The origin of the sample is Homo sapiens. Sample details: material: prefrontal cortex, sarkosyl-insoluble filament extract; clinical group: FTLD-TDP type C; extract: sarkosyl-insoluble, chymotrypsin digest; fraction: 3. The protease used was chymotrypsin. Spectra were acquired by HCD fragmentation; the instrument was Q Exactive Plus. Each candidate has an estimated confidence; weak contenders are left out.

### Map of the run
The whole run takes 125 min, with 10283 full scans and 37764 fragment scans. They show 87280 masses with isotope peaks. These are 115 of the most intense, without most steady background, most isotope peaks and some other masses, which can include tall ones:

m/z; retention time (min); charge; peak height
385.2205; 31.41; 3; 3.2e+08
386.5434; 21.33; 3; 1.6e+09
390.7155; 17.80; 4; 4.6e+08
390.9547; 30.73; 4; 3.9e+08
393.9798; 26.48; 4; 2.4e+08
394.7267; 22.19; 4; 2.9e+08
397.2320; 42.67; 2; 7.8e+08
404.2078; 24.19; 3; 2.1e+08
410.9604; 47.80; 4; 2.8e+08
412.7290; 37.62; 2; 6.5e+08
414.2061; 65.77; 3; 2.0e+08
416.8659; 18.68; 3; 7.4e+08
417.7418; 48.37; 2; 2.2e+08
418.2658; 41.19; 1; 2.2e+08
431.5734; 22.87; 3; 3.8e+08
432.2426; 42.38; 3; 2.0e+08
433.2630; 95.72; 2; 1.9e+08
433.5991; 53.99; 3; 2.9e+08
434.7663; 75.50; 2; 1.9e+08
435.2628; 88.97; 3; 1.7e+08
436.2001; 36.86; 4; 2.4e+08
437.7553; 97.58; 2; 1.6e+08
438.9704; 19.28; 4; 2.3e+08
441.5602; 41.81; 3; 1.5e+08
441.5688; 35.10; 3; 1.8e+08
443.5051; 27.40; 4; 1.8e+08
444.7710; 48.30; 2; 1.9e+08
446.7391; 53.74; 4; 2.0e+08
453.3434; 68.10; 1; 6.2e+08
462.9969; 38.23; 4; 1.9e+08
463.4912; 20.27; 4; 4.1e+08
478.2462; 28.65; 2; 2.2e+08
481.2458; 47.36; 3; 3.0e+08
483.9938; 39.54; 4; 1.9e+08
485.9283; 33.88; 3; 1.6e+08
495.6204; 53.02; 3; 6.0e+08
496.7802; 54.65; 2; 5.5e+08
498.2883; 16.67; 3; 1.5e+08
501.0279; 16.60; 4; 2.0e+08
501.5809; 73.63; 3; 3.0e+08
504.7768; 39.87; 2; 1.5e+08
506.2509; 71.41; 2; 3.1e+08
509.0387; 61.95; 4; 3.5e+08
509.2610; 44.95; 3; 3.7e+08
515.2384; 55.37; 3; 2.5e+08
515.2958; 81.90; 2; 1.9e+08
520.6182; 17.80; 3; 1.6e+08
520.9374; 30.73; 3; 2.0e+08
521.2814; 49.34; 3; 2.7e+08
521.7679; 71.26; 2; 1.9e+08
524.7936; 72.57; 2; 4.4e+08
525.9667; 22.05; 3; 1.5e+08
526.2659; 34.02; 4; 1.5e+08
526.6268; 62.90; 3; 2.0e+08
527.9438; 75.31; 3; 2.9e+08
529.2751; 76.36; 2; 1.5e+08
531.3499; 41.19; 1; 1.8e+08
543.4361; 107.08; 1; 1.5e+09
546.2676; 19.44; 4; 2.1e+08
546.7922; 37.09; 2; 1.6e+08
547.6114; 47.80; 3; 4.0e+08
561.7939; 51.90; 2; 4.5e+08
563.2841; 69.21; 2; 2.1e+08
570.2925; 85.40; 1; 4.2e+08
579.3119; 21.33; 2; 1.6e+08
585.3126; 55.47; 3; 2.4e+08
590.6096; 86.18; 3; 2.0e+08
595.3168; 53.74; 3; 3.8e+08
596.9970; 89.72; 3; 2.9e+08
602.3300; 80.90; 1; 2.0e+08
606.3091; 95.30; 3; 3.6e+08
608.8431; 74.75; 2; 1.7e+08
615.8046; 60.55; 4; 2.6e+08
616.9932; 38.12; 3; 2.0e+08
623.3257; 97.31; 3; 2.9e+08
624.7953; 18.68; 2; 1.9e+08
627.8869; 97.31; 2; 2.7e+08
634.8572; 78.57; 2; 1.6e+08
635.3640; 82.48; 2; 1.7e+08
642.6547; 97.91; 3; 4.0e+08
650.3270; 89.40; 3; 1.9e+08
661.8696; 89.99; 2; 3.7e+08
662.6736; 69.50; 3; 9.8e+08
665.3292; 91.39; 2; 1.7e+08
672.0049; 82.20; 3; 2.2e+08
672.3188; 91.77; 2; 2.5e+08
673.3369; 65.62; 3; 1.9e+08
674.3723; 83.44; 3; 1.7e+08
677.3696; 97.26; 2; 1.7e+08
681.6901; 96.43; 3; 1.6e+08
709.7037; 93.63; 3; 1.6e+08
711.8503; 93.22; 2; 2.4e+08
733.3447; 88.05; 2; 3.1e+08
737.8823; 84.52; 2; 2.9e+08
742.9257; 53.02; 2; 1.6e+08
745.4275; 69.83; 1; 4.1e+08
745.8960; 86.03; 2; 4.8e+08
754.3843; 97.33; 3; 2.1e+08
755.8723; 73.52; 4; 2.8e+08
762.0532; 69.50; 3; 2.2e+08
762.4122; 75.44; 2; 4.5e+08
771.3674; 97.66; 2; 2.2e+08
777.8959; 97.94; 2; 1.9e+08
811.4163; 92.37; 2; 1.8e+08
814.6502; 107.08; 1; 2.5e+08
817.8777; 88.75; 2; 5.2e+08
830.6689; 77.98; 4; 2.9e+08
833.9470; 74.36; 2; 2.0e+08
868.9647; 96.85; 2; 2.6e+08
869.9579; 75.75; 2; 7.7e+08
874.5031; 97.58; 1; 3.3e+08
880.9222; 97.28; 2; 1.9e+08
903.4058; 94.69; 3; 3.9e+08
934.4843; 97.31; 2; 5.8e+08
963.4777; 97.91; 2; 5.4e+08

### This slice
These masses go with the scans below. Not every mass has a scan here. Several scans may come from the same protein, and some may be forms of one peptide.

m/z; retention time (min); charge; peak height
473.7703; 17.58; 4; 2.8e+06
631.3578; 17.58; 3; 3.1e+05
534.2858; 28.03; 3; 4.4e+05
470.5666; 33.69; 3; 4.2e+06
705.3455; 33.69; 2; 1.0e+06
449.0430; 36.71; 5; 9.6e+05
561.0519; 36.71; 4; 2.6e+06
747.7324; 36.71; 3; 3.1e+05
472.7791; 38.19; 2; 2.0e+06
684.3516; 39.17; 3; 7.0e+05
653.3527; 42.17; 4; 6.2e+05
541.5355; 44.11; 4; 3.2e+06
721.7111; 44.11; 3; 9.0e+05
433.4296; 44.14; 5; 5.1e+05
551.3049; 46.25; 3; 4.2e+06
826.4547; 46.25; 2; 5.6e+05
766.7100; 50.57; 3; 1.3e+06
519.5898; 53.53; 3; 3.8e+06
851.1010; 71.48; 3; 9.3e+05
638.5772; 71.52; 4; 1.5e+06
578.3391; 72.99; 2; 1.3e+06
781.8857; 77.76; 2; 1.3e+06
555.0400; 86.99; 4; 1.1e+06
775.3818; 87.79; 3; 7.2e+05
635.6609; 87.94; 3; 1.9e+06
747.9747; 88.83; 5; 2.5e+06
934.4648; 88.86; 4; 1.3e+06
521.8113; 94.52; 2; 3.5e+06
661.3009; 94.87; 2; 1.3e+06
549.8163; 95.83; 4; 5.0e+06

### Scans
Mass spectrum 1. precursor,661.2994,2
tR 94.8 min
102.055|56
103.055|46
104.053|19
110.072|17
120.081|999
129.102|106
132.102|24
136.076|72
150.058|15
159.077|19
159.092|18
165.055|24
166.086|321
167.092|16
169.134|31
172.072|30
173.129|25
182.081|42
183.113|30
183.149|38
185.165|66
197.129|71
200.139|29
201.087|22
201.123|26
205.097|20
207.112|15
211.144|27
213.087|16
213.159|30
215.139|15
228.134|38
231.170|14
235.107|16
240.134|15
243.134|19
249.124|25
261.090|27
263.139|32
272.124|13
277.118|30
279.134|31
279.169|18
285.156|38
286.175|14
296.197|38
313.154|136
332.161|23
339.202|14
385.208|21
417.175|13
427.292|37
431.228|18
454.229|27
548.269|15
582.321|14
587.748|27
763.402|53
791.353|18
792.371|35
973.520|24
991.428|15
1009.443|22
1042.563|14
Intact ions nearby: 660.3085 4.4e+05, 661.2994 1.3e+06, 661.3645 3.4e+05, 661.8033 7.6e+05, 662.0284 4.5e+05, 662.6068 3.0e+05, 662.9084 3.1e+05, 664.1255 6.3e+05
Top candidate: LVGDYSSSAEFF
Estimated confidence: 80%
From: Synaptophysin (SYP, P08247), if the peptide is right
Assignments: 120.081 -> imm F; 166.086 -> y1; 313.154 -> y2; 136.076 -> imm Y; 185.165 -> a2; 102.055 -> imm E; 213.159 -> b2; 277.118 -> internal EF; 249.124 -> internal EF-CO; 201.087 -> internal AE; 1009.443 -> b10; 385.208 -> b4; 159.077 -> internal SA; 791.353 -> b8-H2O; 991.428 -> b10-H2O; 548.269 -> b5; 272.124 -> internal VGD

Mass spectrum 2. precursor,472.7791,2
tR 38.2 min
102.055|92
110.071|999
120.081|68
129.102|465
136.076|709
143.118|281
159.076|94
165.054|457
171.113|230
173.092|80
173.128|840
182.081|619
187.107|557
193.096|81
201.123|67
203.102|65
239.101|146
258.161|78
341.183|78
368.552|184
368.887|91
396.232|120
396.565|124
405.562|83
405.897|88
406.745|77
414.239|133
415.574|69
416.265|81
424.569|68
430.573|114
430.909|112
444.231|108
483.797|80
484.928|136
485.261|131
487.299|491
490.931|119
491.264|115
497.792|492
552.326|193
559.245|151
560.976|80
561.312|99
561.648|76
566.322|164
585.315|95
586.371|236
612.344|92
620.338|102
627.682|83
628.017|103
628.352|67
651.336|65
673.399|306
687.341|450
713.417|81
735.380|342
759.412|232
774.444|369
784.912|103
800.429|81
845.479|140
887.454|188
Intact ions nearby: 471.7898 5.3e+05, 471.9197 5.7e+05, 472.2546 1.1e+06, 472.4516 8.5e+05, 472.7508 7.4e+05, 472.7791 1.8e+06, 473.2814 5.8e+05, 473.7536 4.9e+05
Top candidate: VATSVAARGL
Estimated confidence: 99%
From: Probable ATP-dependent RNA helicase DDX46 (DDX46, Q7L014) (or a close relative)
Assignments: 487.299 -> y5; 774.444 -> y8; 673.399 -> y7; 143.118 -> a2; 586.371 -> y6; 171.113 -> b2; 845.479 -> y9; 414.239 -> y9-H2O++; 416.265 -> y4; 341.183 -> b4-H2O

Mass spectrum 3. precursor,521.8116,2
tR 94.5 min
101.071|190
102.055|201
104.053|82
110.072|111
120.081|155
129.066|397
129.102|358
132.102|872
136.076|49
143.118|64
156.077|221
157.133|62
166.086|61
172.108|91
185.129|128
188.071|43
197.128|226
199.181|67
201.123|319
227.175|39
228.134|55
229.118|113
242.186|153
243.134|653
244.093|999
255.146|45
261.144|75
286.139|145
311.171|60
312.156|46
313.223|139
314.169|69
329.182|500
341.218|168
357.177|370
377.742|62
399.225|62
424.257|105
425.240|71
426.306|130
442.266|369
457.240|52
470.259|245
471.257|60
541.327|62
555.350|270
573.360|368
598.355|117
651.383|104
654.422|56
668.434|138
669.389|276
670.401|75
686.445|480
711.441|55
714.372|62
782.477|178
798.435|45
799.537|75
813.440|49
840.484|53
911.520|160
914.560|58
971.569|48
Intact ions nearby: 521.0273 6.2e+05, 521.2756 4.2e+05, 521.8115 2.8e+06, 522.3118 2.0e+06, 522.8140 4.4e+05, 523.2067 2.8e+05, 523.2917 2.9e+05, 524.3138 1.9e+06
Top candidate: AGDIIKALEL
Estimated confidence: 99%
From: Probable ATP-dependent RNA helicase DDX46 (DDX46, Q7L014)
Assignments: 244.093 -> b3; 132.102 -> y1; 243.134 -> y2-H2O; 329.182 -> a4; 686.445 -> y6; 129.066 -> b2; 357.177 -> b4; 442.266 -> a5; 573.360 -> y5; 201.123 -> internal DI-CO; 669.389 -> b7; 555.350 -> y5-H2O; 470.259 -> b5; 102.055 -> imm E; 101.071 -> a2; 782.477 -> b8; 911.520 -> b9; 242.186 -> internal IK; 286.139 -> internal GDI; 313.223 -> internal IKA; 668.434 -> y6-H2O; 426.306 -> internal IIKA; 185.129 -> internal AL; 598.355 -> b6; 229.118 -> internal DI; 651.383 -> b7-H2O; 261.144 -> y2; 314.169 -> internal ALE; 199.181 -> internal II-CO; 399.225 -> internal GDII; 157.133 -> internal AL-CO; 914.560 -> y8; 971.569 -> y9; 227.175 -> internal II

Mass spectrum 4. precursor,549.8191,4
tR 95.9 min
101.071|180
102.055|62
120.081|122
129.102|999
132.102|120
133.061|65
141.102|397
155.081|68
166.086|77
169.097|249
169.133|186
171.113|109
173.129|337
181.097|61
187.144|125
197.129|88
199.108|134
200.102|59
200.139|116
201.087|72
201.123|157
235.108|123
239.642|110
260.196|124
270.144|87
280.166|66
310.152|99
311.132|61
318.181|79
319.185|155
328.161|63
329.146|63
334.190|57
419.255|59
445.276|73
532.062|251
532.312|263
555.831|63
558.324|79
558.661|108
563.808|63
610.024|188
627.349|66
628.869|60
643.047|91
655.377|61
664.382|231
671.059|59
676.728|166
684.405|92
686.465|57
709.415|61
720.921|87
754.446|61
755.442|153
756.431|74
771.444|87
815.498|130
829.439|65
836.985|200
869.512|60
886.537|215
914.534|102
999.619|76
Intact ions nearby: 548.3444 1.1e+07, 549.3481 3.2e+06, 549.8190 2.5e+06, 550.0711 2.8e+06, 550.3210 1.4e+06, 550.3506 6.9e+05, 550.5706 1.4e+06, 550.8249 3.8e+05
Top candidate: APTVSAKTIAEQLAEKINAKL
Estimated confidence: 99%
From: Probable ATP-dependent RNA helicase DDX46 (DDX46, Q7L014)
Assignments: 141.102 -> a2; 532.312 -> y20++++ isotope; 532.062 -> y20++++; 169.097 -> b2; 664.382 -> y12++; 886.537 -> y8; 610.024 -> y17+++; 101.071 -> imm Q; 676.728 -> y19+++; 319.185 -> b7-H2O++; 815.498 -> y7; 260.196 -> y2; 132.102 -> y1; 914.534 -> y17++; 643.047 -> y18+++; 771.444 -> y14++; 720.921 -> y13++; 270.144 -> b3; 999.619 -> y9; 756.431 -> b8; 445.276 -> y4; 329.146 -> internal AEQ; 555.831 -> y10-NH3++; 102.055 -> imm E; 655.377 -> b7; 311.132 -> internal AEQ-H2O; 628.869 -> y11++; 869.512 -> b9; 686.465 -> y6

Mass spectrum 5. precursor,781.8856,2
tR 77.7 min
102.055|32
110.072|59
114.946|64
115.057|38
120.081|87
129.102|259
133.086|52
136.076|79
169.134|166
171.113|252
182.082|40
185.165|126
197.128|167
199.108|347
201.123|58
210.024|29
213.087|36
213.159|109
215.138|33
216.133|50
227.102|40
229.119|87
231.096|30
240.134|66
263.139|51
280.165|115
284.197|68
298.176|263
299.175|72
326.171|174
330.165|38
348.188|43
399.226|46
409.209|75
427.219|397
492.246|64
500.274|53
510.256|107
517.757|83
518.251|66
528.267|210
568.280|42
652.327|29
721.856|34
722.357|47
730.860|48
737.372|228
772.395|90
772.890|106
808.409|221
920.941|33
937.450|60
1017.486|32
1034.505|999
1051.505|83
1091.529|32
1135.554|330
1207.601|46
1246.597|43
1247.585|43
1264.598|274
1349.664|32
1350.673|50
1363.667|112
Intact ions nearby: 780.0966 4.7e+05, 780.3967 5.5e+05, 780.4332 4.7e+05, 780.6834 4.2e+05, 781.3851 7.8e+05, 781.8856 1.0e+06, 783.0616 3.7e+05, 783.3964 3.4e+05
Top candidate: TPVETPEAPNRGFF picked at isotope +1
Estimated confidence: 99%
From: Syntaxin-binding protein 5 (STXBP5, Q5T5C0)
Assignments: 1034.505 -> y9; 427.219 -> b4; 199.108 -> b2; 1135.554 -> y10; 1264.598 -> y11; 298.176 -> b3; 171.113 -> a2; 737.372 -> y6; 808.409 -> y7; 528.267 -> b5; 326.171 -> internal PVE; 197.128 -> internal PV; 169.134 -> internal PV-CO; 280.165 -> b3-H2O; 1363.667 -> y12; 510.256 -> b5-H2O; 120.081 -> imm F; 229.119 -> internal VE; 517.757 -> y9++; 409.209 -> b4-H2O; 937.450 -> y8; 201.123 -> internal VE-CO; 500.274 -> a5; 730.860 -> y13++; 722.357 -> y13-H2O++ isotope; 399.226 -> a4; 1246.597 -> y11-H2O; 568.280 -> y10++; 227.102 -> internal PE; 330.165 -> internal VET; 213.087 -> internal ET-H2O; 721.856 -> y13-H2O++; 102.055 -> imm E; 1017.486 -> y9-NH3; 231.096 -> internal ET

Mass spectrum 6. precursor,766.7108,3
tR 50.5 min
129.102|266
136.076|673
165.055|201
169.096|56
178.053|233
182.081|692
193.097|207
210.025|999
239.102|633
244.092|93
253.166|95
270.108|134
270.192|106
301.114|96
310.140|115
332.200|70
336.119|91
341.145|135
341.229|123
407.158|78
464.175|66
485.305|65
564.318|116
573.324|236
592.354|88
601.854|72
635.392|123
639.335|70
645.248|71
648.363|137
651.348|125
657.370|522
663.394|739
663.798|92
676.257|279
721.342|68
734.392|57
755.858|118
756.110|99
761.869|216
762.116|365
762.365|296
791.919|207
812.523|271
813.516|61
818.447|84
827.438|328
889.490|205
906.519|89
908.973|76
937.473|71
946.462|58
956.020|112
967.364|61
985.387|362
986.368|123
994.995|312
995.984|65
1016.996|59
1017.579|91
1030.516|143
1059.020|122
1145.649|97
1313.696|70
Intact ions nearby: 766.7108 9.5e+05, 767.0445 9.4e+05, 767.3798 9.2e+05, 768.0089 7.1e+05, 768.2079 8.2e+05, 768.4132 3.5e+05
Top candidate: LRAPPGAPEKQPAPGDAYGDAGY
Estimated confidence: 99%
From: Synaptophysin (SYP, P08247)
Assignments: 663.394 -> b7; 182.081 -> y1; 136.076 -> imm Y; 239.102 -> y2; 657.370 -> b13++; 985.387 -> y10; 827.438 -> b17++; 994.995 -> b20++; 573.324 -> b11++; 791.919 -> b16++; 889.490 -> b9; 1030.516 -> b21++; 648.363 -> b13-H2O++; 341.145 -> internal APGD; 270.108 -> internal PGD; 651.348 -> internal PEKQPA; 341.229 -> b3; 1059.020 -> b22++; 564.318 -> b11-H2O++; 310.140 -> y3; 270.192 -> b2; 1145.649 -> b11; 301.114 -> internal GDAG; 253.166 -> b2-NH3; 244.092 -> internal GDA; 336.119 -> internal YGD; 1017.579 -> b10; 592.354 -> b6; 407.158 -> y4-H2O; 908.973 -> b18++; 645.248 -> y6; 937.473 -> b19++; 332.200 -> b7++; 464.175 -> y5-H2O; 169.096 -> internal AP

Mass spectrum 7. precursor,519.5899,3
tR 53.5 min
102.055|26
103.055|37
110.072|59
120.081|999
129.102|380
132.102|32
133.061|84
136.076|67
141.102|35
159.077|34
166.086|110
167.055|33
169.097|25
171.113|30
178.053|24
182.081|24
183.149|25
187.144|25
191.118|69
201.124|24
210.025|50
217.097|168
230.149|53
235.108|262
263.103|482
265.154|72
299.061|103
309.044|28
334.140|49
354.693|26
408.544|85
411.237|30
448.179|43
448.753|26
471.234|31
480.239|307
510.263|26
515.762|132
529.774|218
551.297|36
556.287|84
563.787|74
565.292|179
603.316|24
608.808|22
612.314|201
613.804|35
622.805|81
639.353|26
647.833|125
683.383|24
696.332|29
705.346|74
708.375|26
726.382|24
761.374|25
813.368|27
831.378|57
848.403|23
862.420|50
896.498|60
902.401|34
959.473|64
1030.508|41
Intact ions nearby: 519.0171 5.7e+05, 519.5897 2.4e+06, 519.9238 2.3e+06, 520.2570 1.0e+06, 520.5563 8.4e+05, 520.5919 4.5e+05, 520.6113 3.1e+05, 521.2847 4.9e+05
Top candidate: FDAPTC(cam)RGGTTKVF
Estimated confidence: 90%
From: Synaptophysin (SYP, P08247)
Assignments: 120.081 -> imm F; 263.103 -> b2; 235.108 -> a2; 612.314 -> y11++; 647.833 -> y12++; 166.086 -> y1; 408.544 -> y11+++; 563.787 -> y10++; 705.346 -> y13++; 265.154 -> y2; 230.149 -> internal TK; 334.140 -> b3; 141.102 -> internal AP-CO; 159.077 -> internal GT; 169.097 -> internal AP

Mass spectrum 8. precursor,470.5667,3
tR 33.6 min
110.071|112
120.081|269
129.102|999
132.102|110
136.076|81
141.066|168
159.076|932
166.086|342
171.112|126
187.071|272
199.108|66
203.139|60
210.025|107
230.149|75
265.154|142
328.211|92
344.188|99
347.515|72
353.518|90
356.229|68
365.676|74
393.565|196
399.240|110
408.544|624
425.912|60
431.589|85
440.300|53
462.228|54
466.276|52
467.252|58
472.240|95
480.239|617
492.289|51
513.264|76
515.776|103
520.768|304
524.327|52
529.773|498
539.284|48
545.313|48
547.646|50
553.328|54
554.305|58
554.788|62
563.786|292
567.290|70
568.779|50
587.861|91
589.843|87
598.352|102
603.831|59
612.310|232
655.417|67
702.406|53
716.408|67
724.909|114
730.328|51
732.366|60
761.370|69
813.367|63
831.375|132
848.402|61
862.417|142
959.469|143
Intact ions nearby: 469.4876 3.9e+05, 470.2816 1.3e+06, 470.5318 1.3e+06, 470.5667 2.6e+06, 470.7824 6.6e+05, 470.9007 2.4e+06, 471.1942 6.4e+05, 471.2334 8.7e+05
Relative to scan 7, this peptide measures about 147.07 Da lighter. Shared peaks include scan 7's y1, y2, y10++, y11++ and y11+++. Shifted by that mass: that scan's b3 to 187.071 (b2 here).
Top candidate: DAPTC(cam)RGGTTKVF
Estimated confidence: 90%
From: Synaptophysin (SYP, P08247)
Assignments: 159.076 -> a2; 408.544 -> y11+++; 166.086 -> y1; 563.786 -> y10++; 187.071 -> b2; 120.081 -> imm F; 612.310 -> y11++; 265.154 -> y2; 513.264 -> y9++

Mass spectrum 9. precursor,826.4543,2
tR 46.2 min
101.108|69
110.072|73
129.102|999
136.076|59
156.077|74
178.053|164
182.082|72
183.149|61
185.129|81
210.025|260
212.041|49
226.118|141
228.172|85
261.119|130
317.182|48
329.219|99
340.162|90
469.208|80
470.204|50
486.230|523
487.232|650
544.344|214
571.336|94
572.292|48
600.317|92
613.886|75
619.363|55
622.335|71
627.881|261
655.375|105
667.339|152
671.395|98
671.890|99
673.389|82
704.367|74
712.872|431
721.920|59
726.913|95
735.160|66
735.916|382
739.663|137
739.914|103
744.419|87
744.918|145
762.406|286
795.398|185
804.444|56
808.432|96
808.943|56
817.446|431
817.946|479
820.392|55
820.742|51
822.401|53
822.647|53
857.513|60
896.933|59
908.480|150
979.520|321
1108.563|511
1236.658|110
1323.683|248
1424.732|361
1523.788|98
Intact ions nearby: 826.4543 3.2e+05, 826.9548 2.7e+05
Top candidate: KVTSKEALQRISEY
Estimated confidence: 99%
From: Probable ATP-dependent RNA helicase DDX46 (DDX46, Q7L014)
Assignments: 1108.563 -> y9; 817.946 -> precursor-NH3++; 817.446 -> precursor-H2O++; 712.872 -> y12++; 735.916 -> b13++; 1424.732 -> y12; 979.520 -> y8; 762.406 -> y13++; 627.881 -> b11++; 1323.683 -> y11; 544.344 -> b5; 795.398 -> y6; 667.339 -> y5; 908.480 -> y7; 1236.658 -> y10; 655.375 -> b6-H2O; 329.219 -> b3; 1523.788 -> y13; 671.395 -> b12++; 726.913 -> b13-H2O++; 571.336 -> b10++; 744.419 -> b7; 228.172 -> b2; 673.389 -> b6; 185.129 -> internal AL; 704.367 -> y12-NH3++; 182.082 -> y1; 101.108 -> a1; 857.513 -> b8; 136.076 -> imm Y; 619.363 -> b11-NH3++; 317.182 -> internal TSK

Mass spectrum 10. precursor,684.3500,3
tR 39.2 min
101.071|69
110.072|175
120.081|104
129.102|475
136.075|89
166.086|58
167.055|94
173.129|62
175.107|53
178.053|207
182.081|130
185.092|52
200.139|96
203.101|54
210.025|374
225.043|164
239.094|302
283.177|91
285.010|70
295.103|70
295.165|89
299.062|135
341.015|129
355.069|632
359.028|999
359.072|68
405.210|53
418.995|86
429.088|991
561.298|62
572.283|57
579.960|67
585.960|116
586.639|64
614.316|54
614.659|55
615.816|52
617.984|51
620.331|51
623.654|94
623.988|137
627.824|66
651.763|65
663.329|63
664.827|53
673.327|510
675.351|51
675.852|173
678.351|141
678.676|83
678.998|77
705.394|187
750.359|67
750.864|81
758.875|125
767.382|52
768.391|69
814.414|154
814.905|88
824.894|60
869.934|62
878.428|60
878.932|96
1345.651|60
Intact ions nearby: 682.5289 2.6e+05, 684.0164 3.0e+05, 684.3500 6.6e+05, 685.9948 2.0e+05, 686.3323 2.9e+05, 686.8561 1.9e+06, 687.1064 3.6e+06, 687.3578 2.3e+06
Top candidate: TTAKDKNRWEDPGKQLY picked at isotope +1
Estimated confidence: 99%
From: Complement C3 (C3, P01024)
Assignments: 673.327 -> b11++; 705.394 -> y6; 814.414 -> b14++; 678.351 -> precursor-NH3+++; 182.081 -> y1; 758.875 -> y12-NH3++; 878.932 -> b15++ isotope; 283.177 -> internal PGK; 136.075 -> imm Y; 295.165 -> y2; 750.864 -> b13++ isotope; 101.071 -> imm Q; 750.359 -> b13++; 869.934 -> b15-NH3++; 1345.651 -> b11; 824.894 -> y13++; 878.428 -> b15++; 203.101 -> b2; 175.107 -> a2; 664.827 -> b11-NH3++; 405.210 -> y3-H2O; 767.382 -> y12++; 615.816 -> b10++; 185.092 -> b2-H2O

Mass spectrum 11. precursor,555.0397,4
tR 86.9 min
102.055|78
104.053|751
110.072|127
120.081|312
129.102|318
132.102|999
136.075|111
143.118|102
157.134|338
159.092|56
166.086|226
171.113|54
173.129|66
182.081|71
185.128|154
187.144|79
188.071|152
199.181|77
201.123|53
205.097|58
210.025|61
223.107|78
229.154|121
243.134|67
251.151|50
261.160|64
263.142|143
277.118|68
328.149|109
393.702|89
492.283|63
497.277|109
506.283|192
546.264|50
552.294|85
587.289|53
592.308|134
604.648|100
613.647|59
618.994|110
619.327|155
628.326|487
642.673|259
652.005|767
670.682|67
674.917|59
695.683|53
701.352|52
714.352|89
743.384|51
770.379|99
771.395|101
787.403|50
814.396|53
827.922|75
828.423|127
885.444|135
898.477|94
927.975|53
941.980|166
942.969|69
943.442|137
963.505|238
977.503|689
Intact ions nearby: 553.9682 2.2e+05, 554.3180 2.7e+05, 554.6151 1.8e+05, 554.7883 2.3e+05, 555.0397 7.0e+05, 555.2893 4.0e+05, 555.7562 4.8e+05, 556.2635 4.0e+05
Top candidate: ALDERGQKLGDLEERTAAML picked at isotope +1
Estimated confidence: 90%
From: Syntaxin-binding protein 5 (STXBP5, Q5T5C0)
Assignments: 132.102 -> y1; 652.005 -> b18+++; 104.053 -> imm M; 977.503 -> b18++; 628.326 -> b17+++; 157.134 -> a2; 506.283 -> b9++; 941.980 -> b17++; 185.128 -> b2; 263.142 -> y2; 592.308 -> b11++; 497.277 -> b9-H2O++; 143.118 -> internal LG-CO; 604.648 -> b16+++; 770.379 -> b7; 898.477 -> b8; 102.055 -> imm E; 243.134 -> internal LE; 171.113 -> internal LG; 695.683 -> b19+++

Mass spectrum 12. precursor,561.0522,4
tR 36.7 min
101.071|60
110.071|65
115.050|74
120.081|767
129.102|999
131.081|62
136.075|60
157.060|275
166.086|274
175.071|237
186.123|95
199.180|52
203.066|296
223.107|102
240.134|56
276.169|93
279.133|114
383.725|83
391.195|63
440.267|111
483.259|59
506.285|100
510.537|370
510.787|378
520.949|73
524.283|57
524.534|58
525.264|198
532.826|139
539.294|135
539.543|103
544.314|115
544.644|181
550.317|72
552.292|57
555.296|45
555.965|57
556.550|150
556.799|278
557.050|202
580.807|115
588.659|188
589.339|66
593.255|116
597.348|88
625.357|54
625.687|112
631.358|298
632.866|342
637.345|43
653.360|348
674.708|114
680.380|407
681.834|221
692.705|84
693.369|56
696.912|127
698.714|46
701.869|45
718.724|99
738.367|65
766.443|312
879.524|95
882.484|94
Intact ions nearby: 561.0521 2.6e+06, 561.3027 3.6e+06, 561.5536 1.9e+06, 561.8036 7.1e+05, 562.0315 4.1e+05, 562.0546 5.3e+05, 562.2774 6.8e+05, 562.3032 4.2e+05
Top candidate: SDFKDQQKAEGKIIKKSSGF
Estimated confidence: 99%
From: Probable ATP-dependent RNA helicase DDX46 (DDX46, Q7L014)
Assignments: 120.081 -> imm F; 680.380 -> y18+++; 510.787 -> y18++++ isotope; 510.537 -> y18++++; 653.360 -> y6; 632.866 -> y12++; 766.443 -> y7; 631.358 -> y17+++; 203.066 -> b2; 556.799 -> precursor-NH3++++; 166.086 -> y1; 175.071 -> a2; 681.834 -> b12++; 557.050 -> precursor-NH3++++ isotope; 525.264 -> y5; 588.659 -> y16+++; 556.550 -> precursor-H2O++++; 532.826 -> y10++; 539.294 -> y19++++; 696.912 -> y13++; 593.255 -> b5; 440.267 -> y8++; 539.543 -> y19++++ isotope; 223.107 -> y2; 718.724 -> y19+++; 879.524 -> y8; 186.123 -> internal GK; 882.484 -> y16++; 276.169 -> internal FK; 597.348 -> y11++; 692.705 -> b19+++; 383.725 -> y7++; 550.317 -> y15+++; 391.195 -> internal DFK; 101.071 -> imm Q

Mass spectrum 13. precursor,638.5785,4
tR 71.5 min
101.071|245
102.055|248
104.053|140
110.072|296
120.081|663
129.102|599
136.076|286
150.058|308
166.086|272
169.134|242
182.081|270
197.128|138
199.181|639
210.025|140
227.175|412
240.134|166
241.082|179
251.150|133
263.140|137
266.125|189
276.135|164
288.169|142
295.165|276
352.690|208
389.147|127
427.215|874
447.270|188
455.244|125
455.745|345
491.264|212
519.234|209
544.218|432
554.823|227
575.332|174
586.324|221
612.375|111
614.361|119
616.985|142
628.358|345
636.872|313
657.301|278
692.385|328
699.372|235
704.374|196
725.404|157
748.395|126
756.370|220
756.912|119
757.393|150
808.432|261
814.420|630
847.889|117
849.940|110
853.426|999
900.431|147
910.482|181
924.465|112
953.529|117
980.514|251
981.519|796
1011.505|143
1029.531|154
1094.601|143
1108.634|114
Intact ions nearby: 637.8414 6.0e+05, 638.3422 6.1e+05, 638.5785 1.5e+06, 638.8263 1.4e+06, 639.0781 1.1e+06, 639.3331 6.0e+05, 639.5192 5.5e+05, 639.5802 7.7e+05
Top candidate: ILEKQKPDGVFQEDAPVIHQEM
Estimated confidence: 99%
From: Complement C3 (C3, P01024)
Assignments: 853.426 -> y7; 427.215 -> y7++; 120.081 -> imm F; 199.181 -> a2; 814.420 -> b14++; 544.218 -> y4; 227.175 -> b2; 628.358 -> b11++; 692.385 -> b12++; 150.058 -> y1; 110.072 -> imm H; 657.301 -> y5; 102.055 -> imm E; 101.071 -> imm Q; 169.134 -> internal PV-CO; 554.823 -> b10++; 756.370 -> y6; 704.374 -> internal PVIHQE; 266.125 -> internal HQ; 447.270 -> internal PVIH; 575.332 -> internal PVIHQ; 276.135 -> internal FQ; 104.053 -> imm M; 197.128 -> internal PV; 251.150 -> internal IH; 389.147 -> y3-H2O; 748.395 -> b13-NH3++; 756.912 -> b13++; 1108.634 -> b10; 924.465 -> y8; 612.375 -> b5; 849.940 -> b15++

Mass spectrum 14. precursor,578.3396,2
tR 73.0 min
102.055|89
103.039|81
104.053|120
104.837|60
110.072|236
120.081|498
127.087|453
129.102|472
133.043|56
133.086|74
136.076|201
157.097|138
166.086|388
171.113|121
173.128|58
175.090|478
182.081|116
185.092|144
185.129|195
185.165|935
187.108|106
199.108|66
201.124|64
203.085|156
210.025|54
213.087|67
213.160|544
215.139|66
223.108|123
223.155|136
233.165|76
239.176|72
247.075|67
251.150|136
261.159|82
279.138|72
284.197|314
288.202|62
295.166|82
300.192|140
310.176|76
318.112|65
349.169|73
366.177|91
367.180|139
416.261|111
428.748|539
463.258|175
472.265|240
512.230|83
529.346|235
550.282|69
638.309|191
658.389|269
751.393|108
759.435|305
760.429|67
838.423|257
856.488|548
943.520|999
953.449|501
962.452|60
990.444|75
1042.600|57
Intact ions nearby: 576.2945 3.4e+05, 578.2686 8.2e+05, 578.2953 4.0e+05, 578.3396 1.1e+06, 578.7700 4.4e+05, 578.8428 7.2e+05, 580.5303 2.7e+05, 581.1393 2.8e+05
Top candidate: LVSPTEIQRL
Estimated confidence: 99%
From: Syntaxin-binding protein 5 (STXBP5, Q5T5C0) (or a close relative)
Assignments: 943.520 -> y8; 185.165 -> a2; 856.488 -> y7; 213.160 -> b2; 428.748 -> y7++; 759.435 -> y6; 658.389 -> y5; 472.265 -> y8++; 529.346 -> y4; 463.258 -> y8-H2O++; 185.092 -> internal SP; 300.192 -> b3; 157.097 -> internal SP-CO; 171.113 -> internal PT-CO; 416.261 -> y3; 187.108 -> internal VS; 102.055 -> imm E; 199.108 -> internal PT; 288.202 -> y2

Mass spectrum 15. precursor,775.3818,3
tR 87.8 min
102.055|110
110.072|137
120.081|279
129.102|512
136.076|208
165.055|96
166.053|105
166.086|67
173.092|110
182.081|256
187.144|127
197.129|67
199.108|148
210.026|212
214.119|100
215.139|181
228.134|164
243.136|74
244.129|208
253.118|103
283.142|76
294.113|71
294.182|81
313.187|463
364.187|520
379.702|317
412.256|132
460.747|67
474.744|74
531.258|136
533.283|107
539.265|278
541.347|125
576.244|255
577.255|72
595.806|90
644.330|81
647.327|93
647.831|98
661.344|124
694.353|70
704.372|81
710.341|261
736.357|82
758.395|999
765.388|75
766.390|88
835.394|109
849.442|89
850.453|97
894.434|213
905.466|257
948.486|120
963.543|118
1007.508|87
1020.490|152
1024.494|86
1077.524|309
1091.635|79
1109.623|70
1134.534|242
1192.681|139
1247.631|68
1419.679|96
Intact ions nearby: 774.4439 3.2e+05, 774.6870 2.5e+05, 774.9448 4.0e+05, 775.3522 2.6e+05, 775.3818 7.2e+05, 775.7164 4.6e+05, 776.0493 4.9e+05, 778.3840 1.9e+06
Top candidate: KRYEEELEINDFPQTARW
Estimated confidence: 99%
From: Probable ATP-dependent RNA helicase DDX46 (DDX46, Q7L014)
Assignments: 758.395 -> y6; 379.702 -> y6++; 1077.524 -> b8; 120.081 -> imm F; 539.265 -> b8++; 710.341 -> b11++; 905.466 -> y7; 1134.534 -> y9; 136.076 -> imm Y; 1020.490 -> y8; 661.344 -> y5; 948.486 -> b7; 102.055 -> imm E; 835.394 -> b6; 533.283 -> y4; 1419.679 -> b11; 595.806 -> b9++; 474.744 -> b7++; 1247.631 -> y10

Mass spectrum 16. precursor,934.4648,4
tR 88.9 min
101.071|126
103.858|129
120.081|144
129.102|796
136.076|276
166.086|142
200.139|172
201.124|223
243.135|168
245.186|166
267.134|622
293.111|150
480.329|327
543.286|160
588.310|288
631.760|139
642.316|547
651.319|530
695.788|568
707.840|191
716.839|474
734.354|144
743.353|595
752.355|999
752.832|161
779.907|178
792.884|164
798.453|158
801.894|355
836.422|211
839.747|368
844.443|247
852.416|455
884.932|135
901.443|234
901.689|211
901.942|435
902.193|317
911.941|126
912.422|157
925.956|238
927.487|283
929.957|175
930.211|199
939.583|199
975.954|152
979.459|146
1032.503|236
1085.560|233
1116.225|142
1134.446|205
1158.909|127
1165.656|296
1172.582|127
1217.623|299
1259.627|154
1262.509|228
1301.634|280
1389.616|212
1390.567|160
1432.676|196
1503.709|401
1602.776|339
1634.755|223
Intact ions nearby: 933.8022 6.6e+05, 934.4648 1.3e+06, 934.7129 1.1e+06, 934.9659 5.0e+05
Top candidate: AKGLSDVKMATDPENIIKEMPVC(cam)RQTGNTC(cam)KEL picked at isotope +1
Estimated confidence: 50%
Other contenders: AKGLSDVKMATDPEN(deam)IIKEMPVC(cam)RQTGNTC(cam)KEL, 10%
Either deamidation, or the instrument picked a heavier isotope.
From: Synaptophysin (SYP, P08247), if the peptide is right
Assignments, taking the likeliest candidate: 839.747 -> y21+++; 1217.623 -> b12; 1032.503 -> y17++; 1085.560 -> b11-NH3; 930.211 -> precursor-NH3++++ isotope; 929.957 -> precursor-NH3++++; 200.139 -> b2; 243.135 -> y2-H2O; 543.286 -> b11-NH3++; 975.954 -> y16++; 120.081 -> b3-H2O++; 101.071 -> imm Q

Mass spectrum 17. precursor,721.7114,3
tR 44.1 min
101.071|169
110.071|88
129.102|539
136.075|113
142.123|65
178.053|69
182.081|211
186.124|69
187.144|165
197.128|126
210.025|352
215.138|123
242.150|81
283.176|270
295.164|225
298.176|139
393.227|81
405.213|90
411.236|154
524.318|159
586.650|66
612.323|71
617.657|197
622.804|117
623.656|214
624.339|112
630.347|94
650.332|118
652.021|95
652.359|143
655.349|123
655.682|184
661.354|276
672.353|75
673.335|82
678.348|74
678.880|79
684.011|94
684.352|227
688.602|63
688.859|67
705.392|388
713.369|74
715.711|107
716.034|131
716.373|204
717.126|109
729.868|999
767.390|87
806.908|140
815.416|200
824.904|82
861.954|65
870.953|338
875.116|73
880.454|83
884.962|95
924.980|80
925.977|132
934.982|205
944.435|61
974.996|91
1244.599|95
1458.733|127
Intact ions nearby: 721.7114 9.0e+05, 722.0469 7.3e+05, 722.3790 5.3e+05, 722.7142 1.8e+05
Top candidate: LTTAKDKNRWEDPGKQLY
Estimated confidence: 99%
From: Complement C3 (C3, P01024)
Assignments: 729.868 -> b12++; 705.392 -> y6; 870.953 -> b15++; 283.176 -> internal PGK; 684.352 -> y17+++ isotope; 295.164 -> y2; 182.081 -> y1; 934.982 -> b16++; 716.373 -> precursor-NH3+++ isotope; 101.071 -> imm Q; 187.144 -> a2; 524.318 -> internal PGKQL; 411.236 -> internal PGKQ; 806.908 -> b14++; 298.176 -> b3-H2O; 925.977 -> b16-H2O++; 716.034 -> precursor-NH3+++; 1458.733 -> b12; 197.128 -> b2-H2O; 215.138 -> b2; 650.332 -> y16+++; 136.075 -> imm Y; 715.711 -> precursor-H2O+++; 630.347 -> b6; 684.011 -> y17+++; 974.996 -> y16++; 405.213 -> y3-H2O; 767.390 -> y12++; 824.904 -> y13++; 242.150 -> internal QL; 672.353 -> b11++; 186.124 -> internal GK; 861.954 -> b15-H2O++

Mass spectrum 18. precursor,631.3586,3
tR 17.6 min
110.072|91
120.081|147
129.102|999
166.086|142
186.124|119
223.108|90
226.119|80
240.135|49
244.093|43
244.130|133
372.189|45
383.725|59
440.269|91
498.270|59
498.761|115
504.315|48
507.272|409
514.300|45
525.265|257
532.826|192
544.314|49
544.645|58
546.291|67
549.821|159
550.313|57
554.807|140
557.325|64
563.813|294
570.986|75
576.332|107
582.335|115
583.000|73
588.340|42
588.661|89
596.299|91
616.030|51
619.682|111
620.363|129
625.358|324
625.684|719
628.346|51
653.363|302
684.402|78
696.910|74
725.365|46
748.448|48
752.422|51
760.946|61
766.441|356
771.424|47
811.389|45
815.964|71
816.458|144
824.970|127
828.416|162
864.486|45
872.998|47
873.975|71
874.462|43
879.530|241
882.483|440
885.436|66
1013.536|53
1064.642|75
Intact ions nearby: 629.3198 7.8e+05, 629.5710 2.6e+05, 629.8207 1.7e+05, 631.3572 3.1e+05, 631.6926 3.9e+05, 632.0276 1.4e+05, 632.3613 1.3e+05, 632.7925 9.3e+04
Compared with scan 12, this peptide measures about 349.13 Da lighter. Recurring here: that scan's y7++, y8, y8++, y10++, y13++, y15+++, y16++ and y16+++. Moved by the same mass, divided by the ion's charge: that scan's b5 to 244.130 (b2 here), b12++ to 507.272 (b9++ here).
Top candidate: KDQQKAEGKIIKKSSGF
Estimated confidence: 99%
From: Probable ATP-dependent RNA helicase DDX46 (DDX46, Q7L014)
Assignments: 625.684 -> precursor-NH3+++; 882.483 -> y16++; 507.272 -> b9++; 766.441 -> y7; 625.358 -> precursor-H2O+++; 653.363 -> y6; 563.813 -> b10++; 525.265 -> y5; 879.530 -> y8; 532.826 -> y10++; 828.416 -> b7; 120.081 -> imm F; 816.458 -> y15-NH3++; 166.086 -> y1; 554.807 -> b10-H2O++; 244.130 -> b2; 620.363 -> b11++; 824.970 -> y15++; 186.124 -> internal GK; 498.761 -> b9-NH3++; 440.269 -> y8++; 223.108 -> y2; 588.661 -> y16+++; 226.119 -> b2-H2O; 684.402 -> b12++; 1064.642 -> y10; 696.910 -> y13++; 815.964 -> y15-H2O++; 873.975 -> y16-NH3++; 885.436 -> b8; 760.946 -> y14++; 383.725 -> y7++; 498.270 -> b9-H2O++; 550.313 -> y15+++; 1013.536 -> b9; 628.346 -> b5; 752.422 -> y14-NH3++; 504.315 -> y9++; 748.448 -> b13++; 372.189 -> b3; 811.389 -> b7-NH3; 244.093 -> internal DQ; 588.340 -> y11-H2O++

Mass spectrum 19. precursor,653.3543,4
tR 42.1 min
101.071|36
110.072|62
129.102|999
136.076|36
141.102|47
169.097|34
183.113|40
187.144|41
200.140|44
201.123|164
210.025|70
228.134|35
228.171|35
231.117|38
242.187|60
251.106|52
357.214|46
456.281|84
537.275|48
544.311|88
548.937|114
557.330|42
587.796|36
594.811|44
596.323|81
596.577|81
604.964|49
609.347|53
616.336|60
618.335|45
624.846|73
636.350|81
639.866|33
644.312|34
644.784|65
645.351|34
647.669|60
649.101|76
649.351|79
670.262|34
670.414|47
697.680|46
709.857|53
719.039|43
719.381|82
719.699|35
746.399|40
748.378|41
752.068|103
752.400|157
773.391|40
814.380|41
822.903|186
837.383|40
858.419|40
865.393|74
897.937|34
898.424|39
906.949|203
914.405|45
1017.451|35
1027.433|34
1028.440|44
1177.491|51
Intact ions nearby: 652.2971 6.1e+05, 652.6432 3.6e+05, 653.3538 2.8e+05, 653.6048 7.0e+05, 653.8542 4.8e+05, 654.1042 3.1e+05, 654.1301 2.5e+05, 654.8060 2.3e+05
Top candidate: DLKVTIKPAPETEKRPQDAKNTM
Estimated confidence: 90%
From: Complement C3 (C3, P01024)
Assignments: 906.949 -> y16++; 822.903 -> y14++; 201.123 -> a2; 752.400 -> y20+++ isotope; 548.937 -> y14+++; 752.068 -> y20+++; 456.281 -> b4; 596.577 -> y21++++ isotope; 596.323 -> y21++++; 649.351 -> precursor-NH3++++ isotope; 649.101 -> precursor-NH3++++; 647.669 -> y17+++; 709.857 -> y12++; 251.106 -> y2; 604.964 -> y16+++; 670.414 -> b6; 357.214 -> b3; 594.811 -> y10++; 719.039 -> y19+++; 557.330 -> b5; 858.419 -> y15++; 101.071 -> imm Q; 897.937 -> y16-H2O++

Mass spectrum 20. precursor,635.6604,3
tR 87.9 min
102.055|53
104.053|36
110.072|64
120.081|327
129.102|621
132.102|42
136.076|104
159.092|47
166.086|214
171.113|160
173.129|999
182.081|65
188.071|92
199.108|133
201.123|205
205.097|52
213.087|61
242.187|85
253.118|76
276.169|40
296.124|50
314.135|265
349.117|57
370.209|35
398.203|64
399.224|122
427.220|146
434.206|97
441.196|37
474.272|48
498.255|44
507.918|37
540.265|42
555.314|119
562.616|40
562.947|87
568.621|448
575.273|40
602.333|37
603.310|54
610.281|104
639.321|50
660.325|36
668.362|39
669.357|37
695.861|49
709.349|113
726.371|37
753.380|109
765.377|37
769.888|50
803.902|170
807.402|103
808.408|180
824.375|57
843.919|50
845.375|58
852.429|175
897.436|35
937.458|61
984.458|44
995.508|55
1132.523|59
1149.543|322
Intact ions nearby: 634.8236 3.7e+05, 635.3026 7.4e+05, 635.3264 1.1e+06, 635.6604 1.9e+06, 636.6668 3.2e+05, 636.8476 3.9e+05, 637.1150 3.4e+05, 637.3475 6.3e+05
Top candidate: SLPTDLKPDLDVKDNSF picked at isotope +1
Estimated confidence: 99%
From: Syntaxin-binding protein 5 (STXBP5, Q5T5C0)
Assignments: 173.129 -> a2; 568.621 -> y15+++; 120.081 -> imm F; 1149.543 -> y10; 314.135 -> internal PTD; 166.086 -> y1; 201.123 -> b2; 852.429 -> y15++; 803.902 -> y14++; 171.113 -> internal PT-CO; 427.220 -> internal LPTD; 199.108 -> internal PT; 399.224 -> b4; 555.314 -> internal PTDLK; 709.349 -> y6; 753.380 -> y13++; 610.281 -> y5; 242.187 -> internal LK; 253.118 -> y2; 213.087 -> internal PD; 937.458 -> y8; 1132.523 -> y10-NH3; 824.375 -> y7; 639.321 -> y11++; 296.124 -> internal PTD-H2O; 843.919 -> y15-NH3++; 695.861 -> y12++; 540.265 -> internal PDLDV; 575.273 -> y10++; 668.362 -> internal PDLDVK; 441.196 -> internal PDLD

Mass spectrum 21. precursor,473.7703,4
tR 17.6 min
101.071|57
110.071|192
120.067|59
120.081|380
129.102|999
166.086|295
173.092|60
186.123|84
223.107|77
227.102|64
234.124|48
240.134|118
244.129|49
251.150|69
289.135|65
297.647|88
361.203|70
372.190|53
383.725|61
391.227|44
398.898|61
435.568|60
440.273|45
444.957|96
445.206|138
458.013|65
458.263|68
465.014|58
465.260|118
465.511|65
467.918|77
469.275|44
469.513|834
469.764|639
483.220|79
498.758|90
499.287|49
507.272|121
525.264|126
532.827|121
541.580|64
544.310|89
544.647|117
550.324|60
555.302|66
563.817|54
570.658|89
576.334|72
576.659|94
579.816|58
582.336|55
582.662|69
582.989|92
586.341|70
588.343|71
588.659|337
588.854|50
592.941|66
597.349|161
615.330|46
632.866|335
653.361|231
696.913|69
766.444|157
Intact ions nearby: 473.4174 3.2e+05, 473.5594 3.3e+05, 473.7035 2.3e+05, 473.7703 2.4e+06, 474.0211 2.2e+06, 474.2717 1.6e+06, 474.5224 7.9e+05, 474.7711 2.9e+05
The same neutral mass as scan 18, at another charge and at about the same time. The peaks in common include scan 18's y6, y7, y7++, y8++, y10++, y13++, y15+++ and y16+++.
Top candidate: KDQQKAEGKIIKKSSGF
Estimated confidence: 99%
From: Probable ATP-dependent RNA helicase DDX46 (DDX46, Q7L014)
Assignments: 469.513 -> precursor-NH3++++; 469.764 -> precursor-NH3++++ isotope; 120.081 -> imm F; 588.659 -> y16+++; 632.866 -> y12++; 166.086 -> y1; 653.361 -> y6; 597.349 -> y11++; 766.444 -> y7; 525.264 -> y5; 532.827 -> y10++; 507.272 -> b9++; 498.758 -> b9-NH3++; 186.123 -> internal GK; 483.220 -> b4-NH3; 223.107 -> y2; 576.334 -> b16+++; 588.343 -> y11-H2O++; 696.913 -> y13++; 555.302 -> b10-NH3++; 227.102 -> b2-NH3; 383.725 -> y7++; 550.324 -> y15+++; 101.071 -> imm Q; 563.817 -> b10++; 372.190 -> b3; 244.129 -> b2; 440.273 -> y8++

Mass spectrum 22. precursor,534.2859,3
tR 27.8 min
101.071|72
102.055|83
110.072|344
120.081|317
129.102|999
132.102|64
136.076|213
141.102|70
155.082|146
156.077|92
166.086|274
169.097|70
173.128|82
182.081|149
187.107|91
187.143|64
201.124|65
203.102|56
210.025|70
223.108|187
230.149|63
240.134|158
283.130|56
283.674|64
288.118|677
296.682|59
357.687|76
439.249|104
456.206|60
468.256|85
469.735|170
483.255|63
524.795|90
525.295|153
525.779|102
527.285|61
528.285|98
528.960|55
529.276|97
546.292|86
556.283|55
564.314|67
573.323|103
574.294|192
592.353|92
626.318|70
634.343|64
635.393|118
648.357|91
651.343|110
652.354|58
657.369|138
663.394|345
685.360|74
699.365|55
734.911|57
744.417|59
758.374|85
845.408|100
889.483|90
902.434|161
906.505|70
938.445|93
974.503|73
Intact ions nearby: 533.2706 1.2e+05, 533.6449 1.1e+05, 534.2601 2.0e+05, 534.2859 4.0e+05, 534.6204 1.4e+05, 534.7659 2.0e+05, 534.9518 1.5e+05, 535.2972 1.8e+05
Compared with scan 6, the neutral mass is about 697.27 Da lighter. The peaks in common include that scan's b6, b7, b9, b11++ and b13++. Shifted by that mass: that scan's y10 to 288.118 (y3 here).
Top candidate: LRAPPGAPEKQPAPGD
Estimated confidence: 90%
From: Synaptophysin (SYP, P08247)
Assignments: 288.118 -> y3; 663.394 -> b7; 469.735 -> y9++; 657.369 -> b13++; 635.393 -> a7; 651.343 -> internal PEKQPA; 573.323 -> b11++; 528.285 -> precursor-H2O+++; 938.445 -> y9; 592.353 -> b6; 648.357 -> b13-H2O++; 889.483 -> b9; 102.055 -> imm E; 101.071 -> imm Q; 564.314 -> b11-H2O++; 483.255 -> internal PEKQ; 456.206 -> y5; 296.682 -> b6++

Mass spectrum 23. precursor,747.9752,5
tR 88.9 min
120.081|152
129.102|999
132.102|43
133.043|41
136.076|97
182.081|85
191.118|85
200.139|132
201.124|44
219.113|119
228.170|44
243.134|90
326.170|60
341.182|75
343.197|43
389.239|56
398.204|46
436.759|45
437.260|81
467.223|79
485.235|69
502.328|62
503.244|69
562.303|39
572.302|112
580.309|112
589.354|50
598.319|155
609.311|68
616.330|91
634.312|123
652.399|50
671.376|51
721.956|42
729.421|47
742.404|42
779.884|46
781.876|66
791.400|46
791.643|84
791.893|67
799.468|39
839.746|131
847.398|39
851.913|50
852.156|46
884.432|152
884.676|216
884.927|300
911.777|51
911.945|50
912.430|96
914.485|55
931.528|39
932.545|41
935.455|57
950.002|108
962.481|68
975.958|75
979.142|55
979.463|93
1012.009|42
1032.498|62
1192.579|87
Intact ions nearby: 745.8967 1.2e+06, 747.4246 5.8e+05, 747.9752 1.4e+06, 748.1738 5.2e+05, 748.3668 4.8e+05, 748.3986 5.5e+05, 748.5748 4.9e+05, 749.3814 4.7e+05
Top candidate: AKGLSDVKMATDPENIIKEMPVC(cam)RQTGNTC(cam)KEL picked at isotope +2
Estimated confidence: 90%
From: Synaptophysin (SYP, P08247)
Assignments: 120.081 -> b3-H2O++; 200.139 -> b2; 839.746 -> y21+++; 572.302 -> b6; 243.134 -> y2-H2O; 975.958 -> y16++; 609.311 -> b12++; 781.876 -> y13++; 1032.498 -> y17++; 935.455 -> y24+++; 389.239 -> y3; 979.142 -> y25+++; 911.777 -> y23+++; 671.376 -> b7; 343.197 -> internal DVK; 132.102 -> y1; 133.043 -> imm C(cam); 847.398 -> y14++; 799.468 -> b8

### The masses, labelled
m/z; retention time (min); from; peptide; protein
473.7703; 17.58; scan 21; KDQQKAEGKIIKKSSGF; DDX46
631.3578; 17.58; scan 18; KDQQKAEGKIIKKSSGF; DDX46
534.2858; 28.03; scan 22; LRAPPGAPEKQPAPGD; SYP
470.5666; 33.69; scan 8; DAPTC(cam)RGGTTKVF; SYP
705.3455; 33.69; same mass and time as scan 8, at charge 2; DAPTC(cam)RGGTTKVF; SYP
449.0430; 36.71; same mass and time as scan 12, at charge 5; SDFKDQQKAEGKIIKKSSGF; DDX46
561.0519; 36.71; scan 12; SDFKDQQKAEGKIIKKSSGF; DDX46
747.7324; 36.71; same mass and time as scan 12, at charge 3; SDFKDQQKAEGKIIKKSSGF; DDX46
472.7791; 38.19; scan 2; VATSVAARGL; DDX46 (or a close relative)
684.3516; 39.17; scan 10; TTAKDKNRWEDPGKQLY picked at isotope +1; C3
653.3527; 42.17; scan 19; DLKVTIKPAPETEKRPQDAKNTM; C3
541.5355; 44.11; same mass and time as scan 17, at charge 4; LTTAKDKNRWEDPGKQLY; C3
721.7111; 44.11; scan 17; LTTAKDKNRWEDPGKQLY; C3
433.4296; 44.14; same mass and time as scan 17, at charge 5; LTTAKDKNRWEDPGKQLY; C3
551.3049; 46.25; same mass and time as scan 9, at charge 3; KVTSKEALQRISEY; DDX46
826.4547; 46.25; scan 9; KVTSKEALQRISEY; DDX46
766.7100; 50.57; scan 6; LRAPPGAPEKQPAPGDAYGDAGY; SYP
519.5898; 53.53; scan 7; FDAPTC(cam)RGGTTKVF; SYP
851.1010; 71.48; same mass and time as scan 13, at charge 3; ILEKQKPDGVFQEDAPVIHQEM; C3
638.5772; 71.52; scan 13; ILEKQKPDGVFQEDAPVIHQEM; C3
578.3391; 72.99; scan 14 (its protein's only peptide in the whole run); LVSPTEIQRL; STXBP5 (or a close relative) (rests on one peptide)
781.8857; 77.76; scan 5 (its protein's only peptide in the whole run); TPVETPEAPNRGFF picked at isotope +1; STXBP5 (rests on one peptide)
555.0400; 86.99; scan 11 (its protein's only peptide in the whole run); ALDERGQKLGDLEERTAAML picked at isotope +1; STXBP5 (rests on one peptide)
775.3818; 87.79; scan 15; KRYEEELEINDFPQTARW; DDX46
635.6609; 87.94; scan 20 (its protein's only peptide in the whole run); SLPTDLKPDLDVKDNSF picked at isotope +1; STXBP5 (rests on one peptide)
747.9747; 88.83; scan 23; AKGLSDVKMATDPENIIKEMPVC(cam)RQTGNTC(cam)KEL picked at isotope +2; SYP
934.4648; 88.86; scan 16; AKGLSDVKMATDPENIIKEMPVC(cam)RQTGNTC(cam)KEL picked at isotope +1 (only a guess); SYP, if the peptide is right
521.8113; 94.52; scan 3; AGDIIKALEL; DDX46
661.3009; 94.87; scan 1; LVGDYSSSAEFF (uncertain); SYP, if the peptide is right
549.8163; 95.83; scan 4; APTVSAKTIAEQLAEKINAKL; DDX46

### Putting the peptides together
- Scans 2, 3, 4, 9, 12, 15, 18 and 21: 7 peptides of Probable ATP-dependent RNA helicase DDX46 (DDX46, Q7L014). These scans cover residues 674-683, 731-740, 754-773, 888-908 and 930-961 of its 1031 residues. 1 of the peptides could also come from a close relative.
- Scans 5, 11, 14 and 20: 4 peptides of Syntaxin-binding protein 5 (STXBP5, Q5T5C0). These scans cover residues 759-775, 1007-1016, 1035-1048 and 1107-1126 of its 1151 residues. 1 of the peptides could also come from a close relative.
- Scans 6, 7, 8, 22 and 23: 5 peptides of Synaptophysin (SYP, P08247). These scans cover residues 82-95, 161-193 and 233-255 of its 313 residues. Scans 1 and 16 may belong here too.
- Scans 10, 13, 17 and 19: 4 peptides of Complement C3 (C3, P01024). These scans cover residues 1108-1129, 1211-1228 and 1362-1384 of its 1663 residues.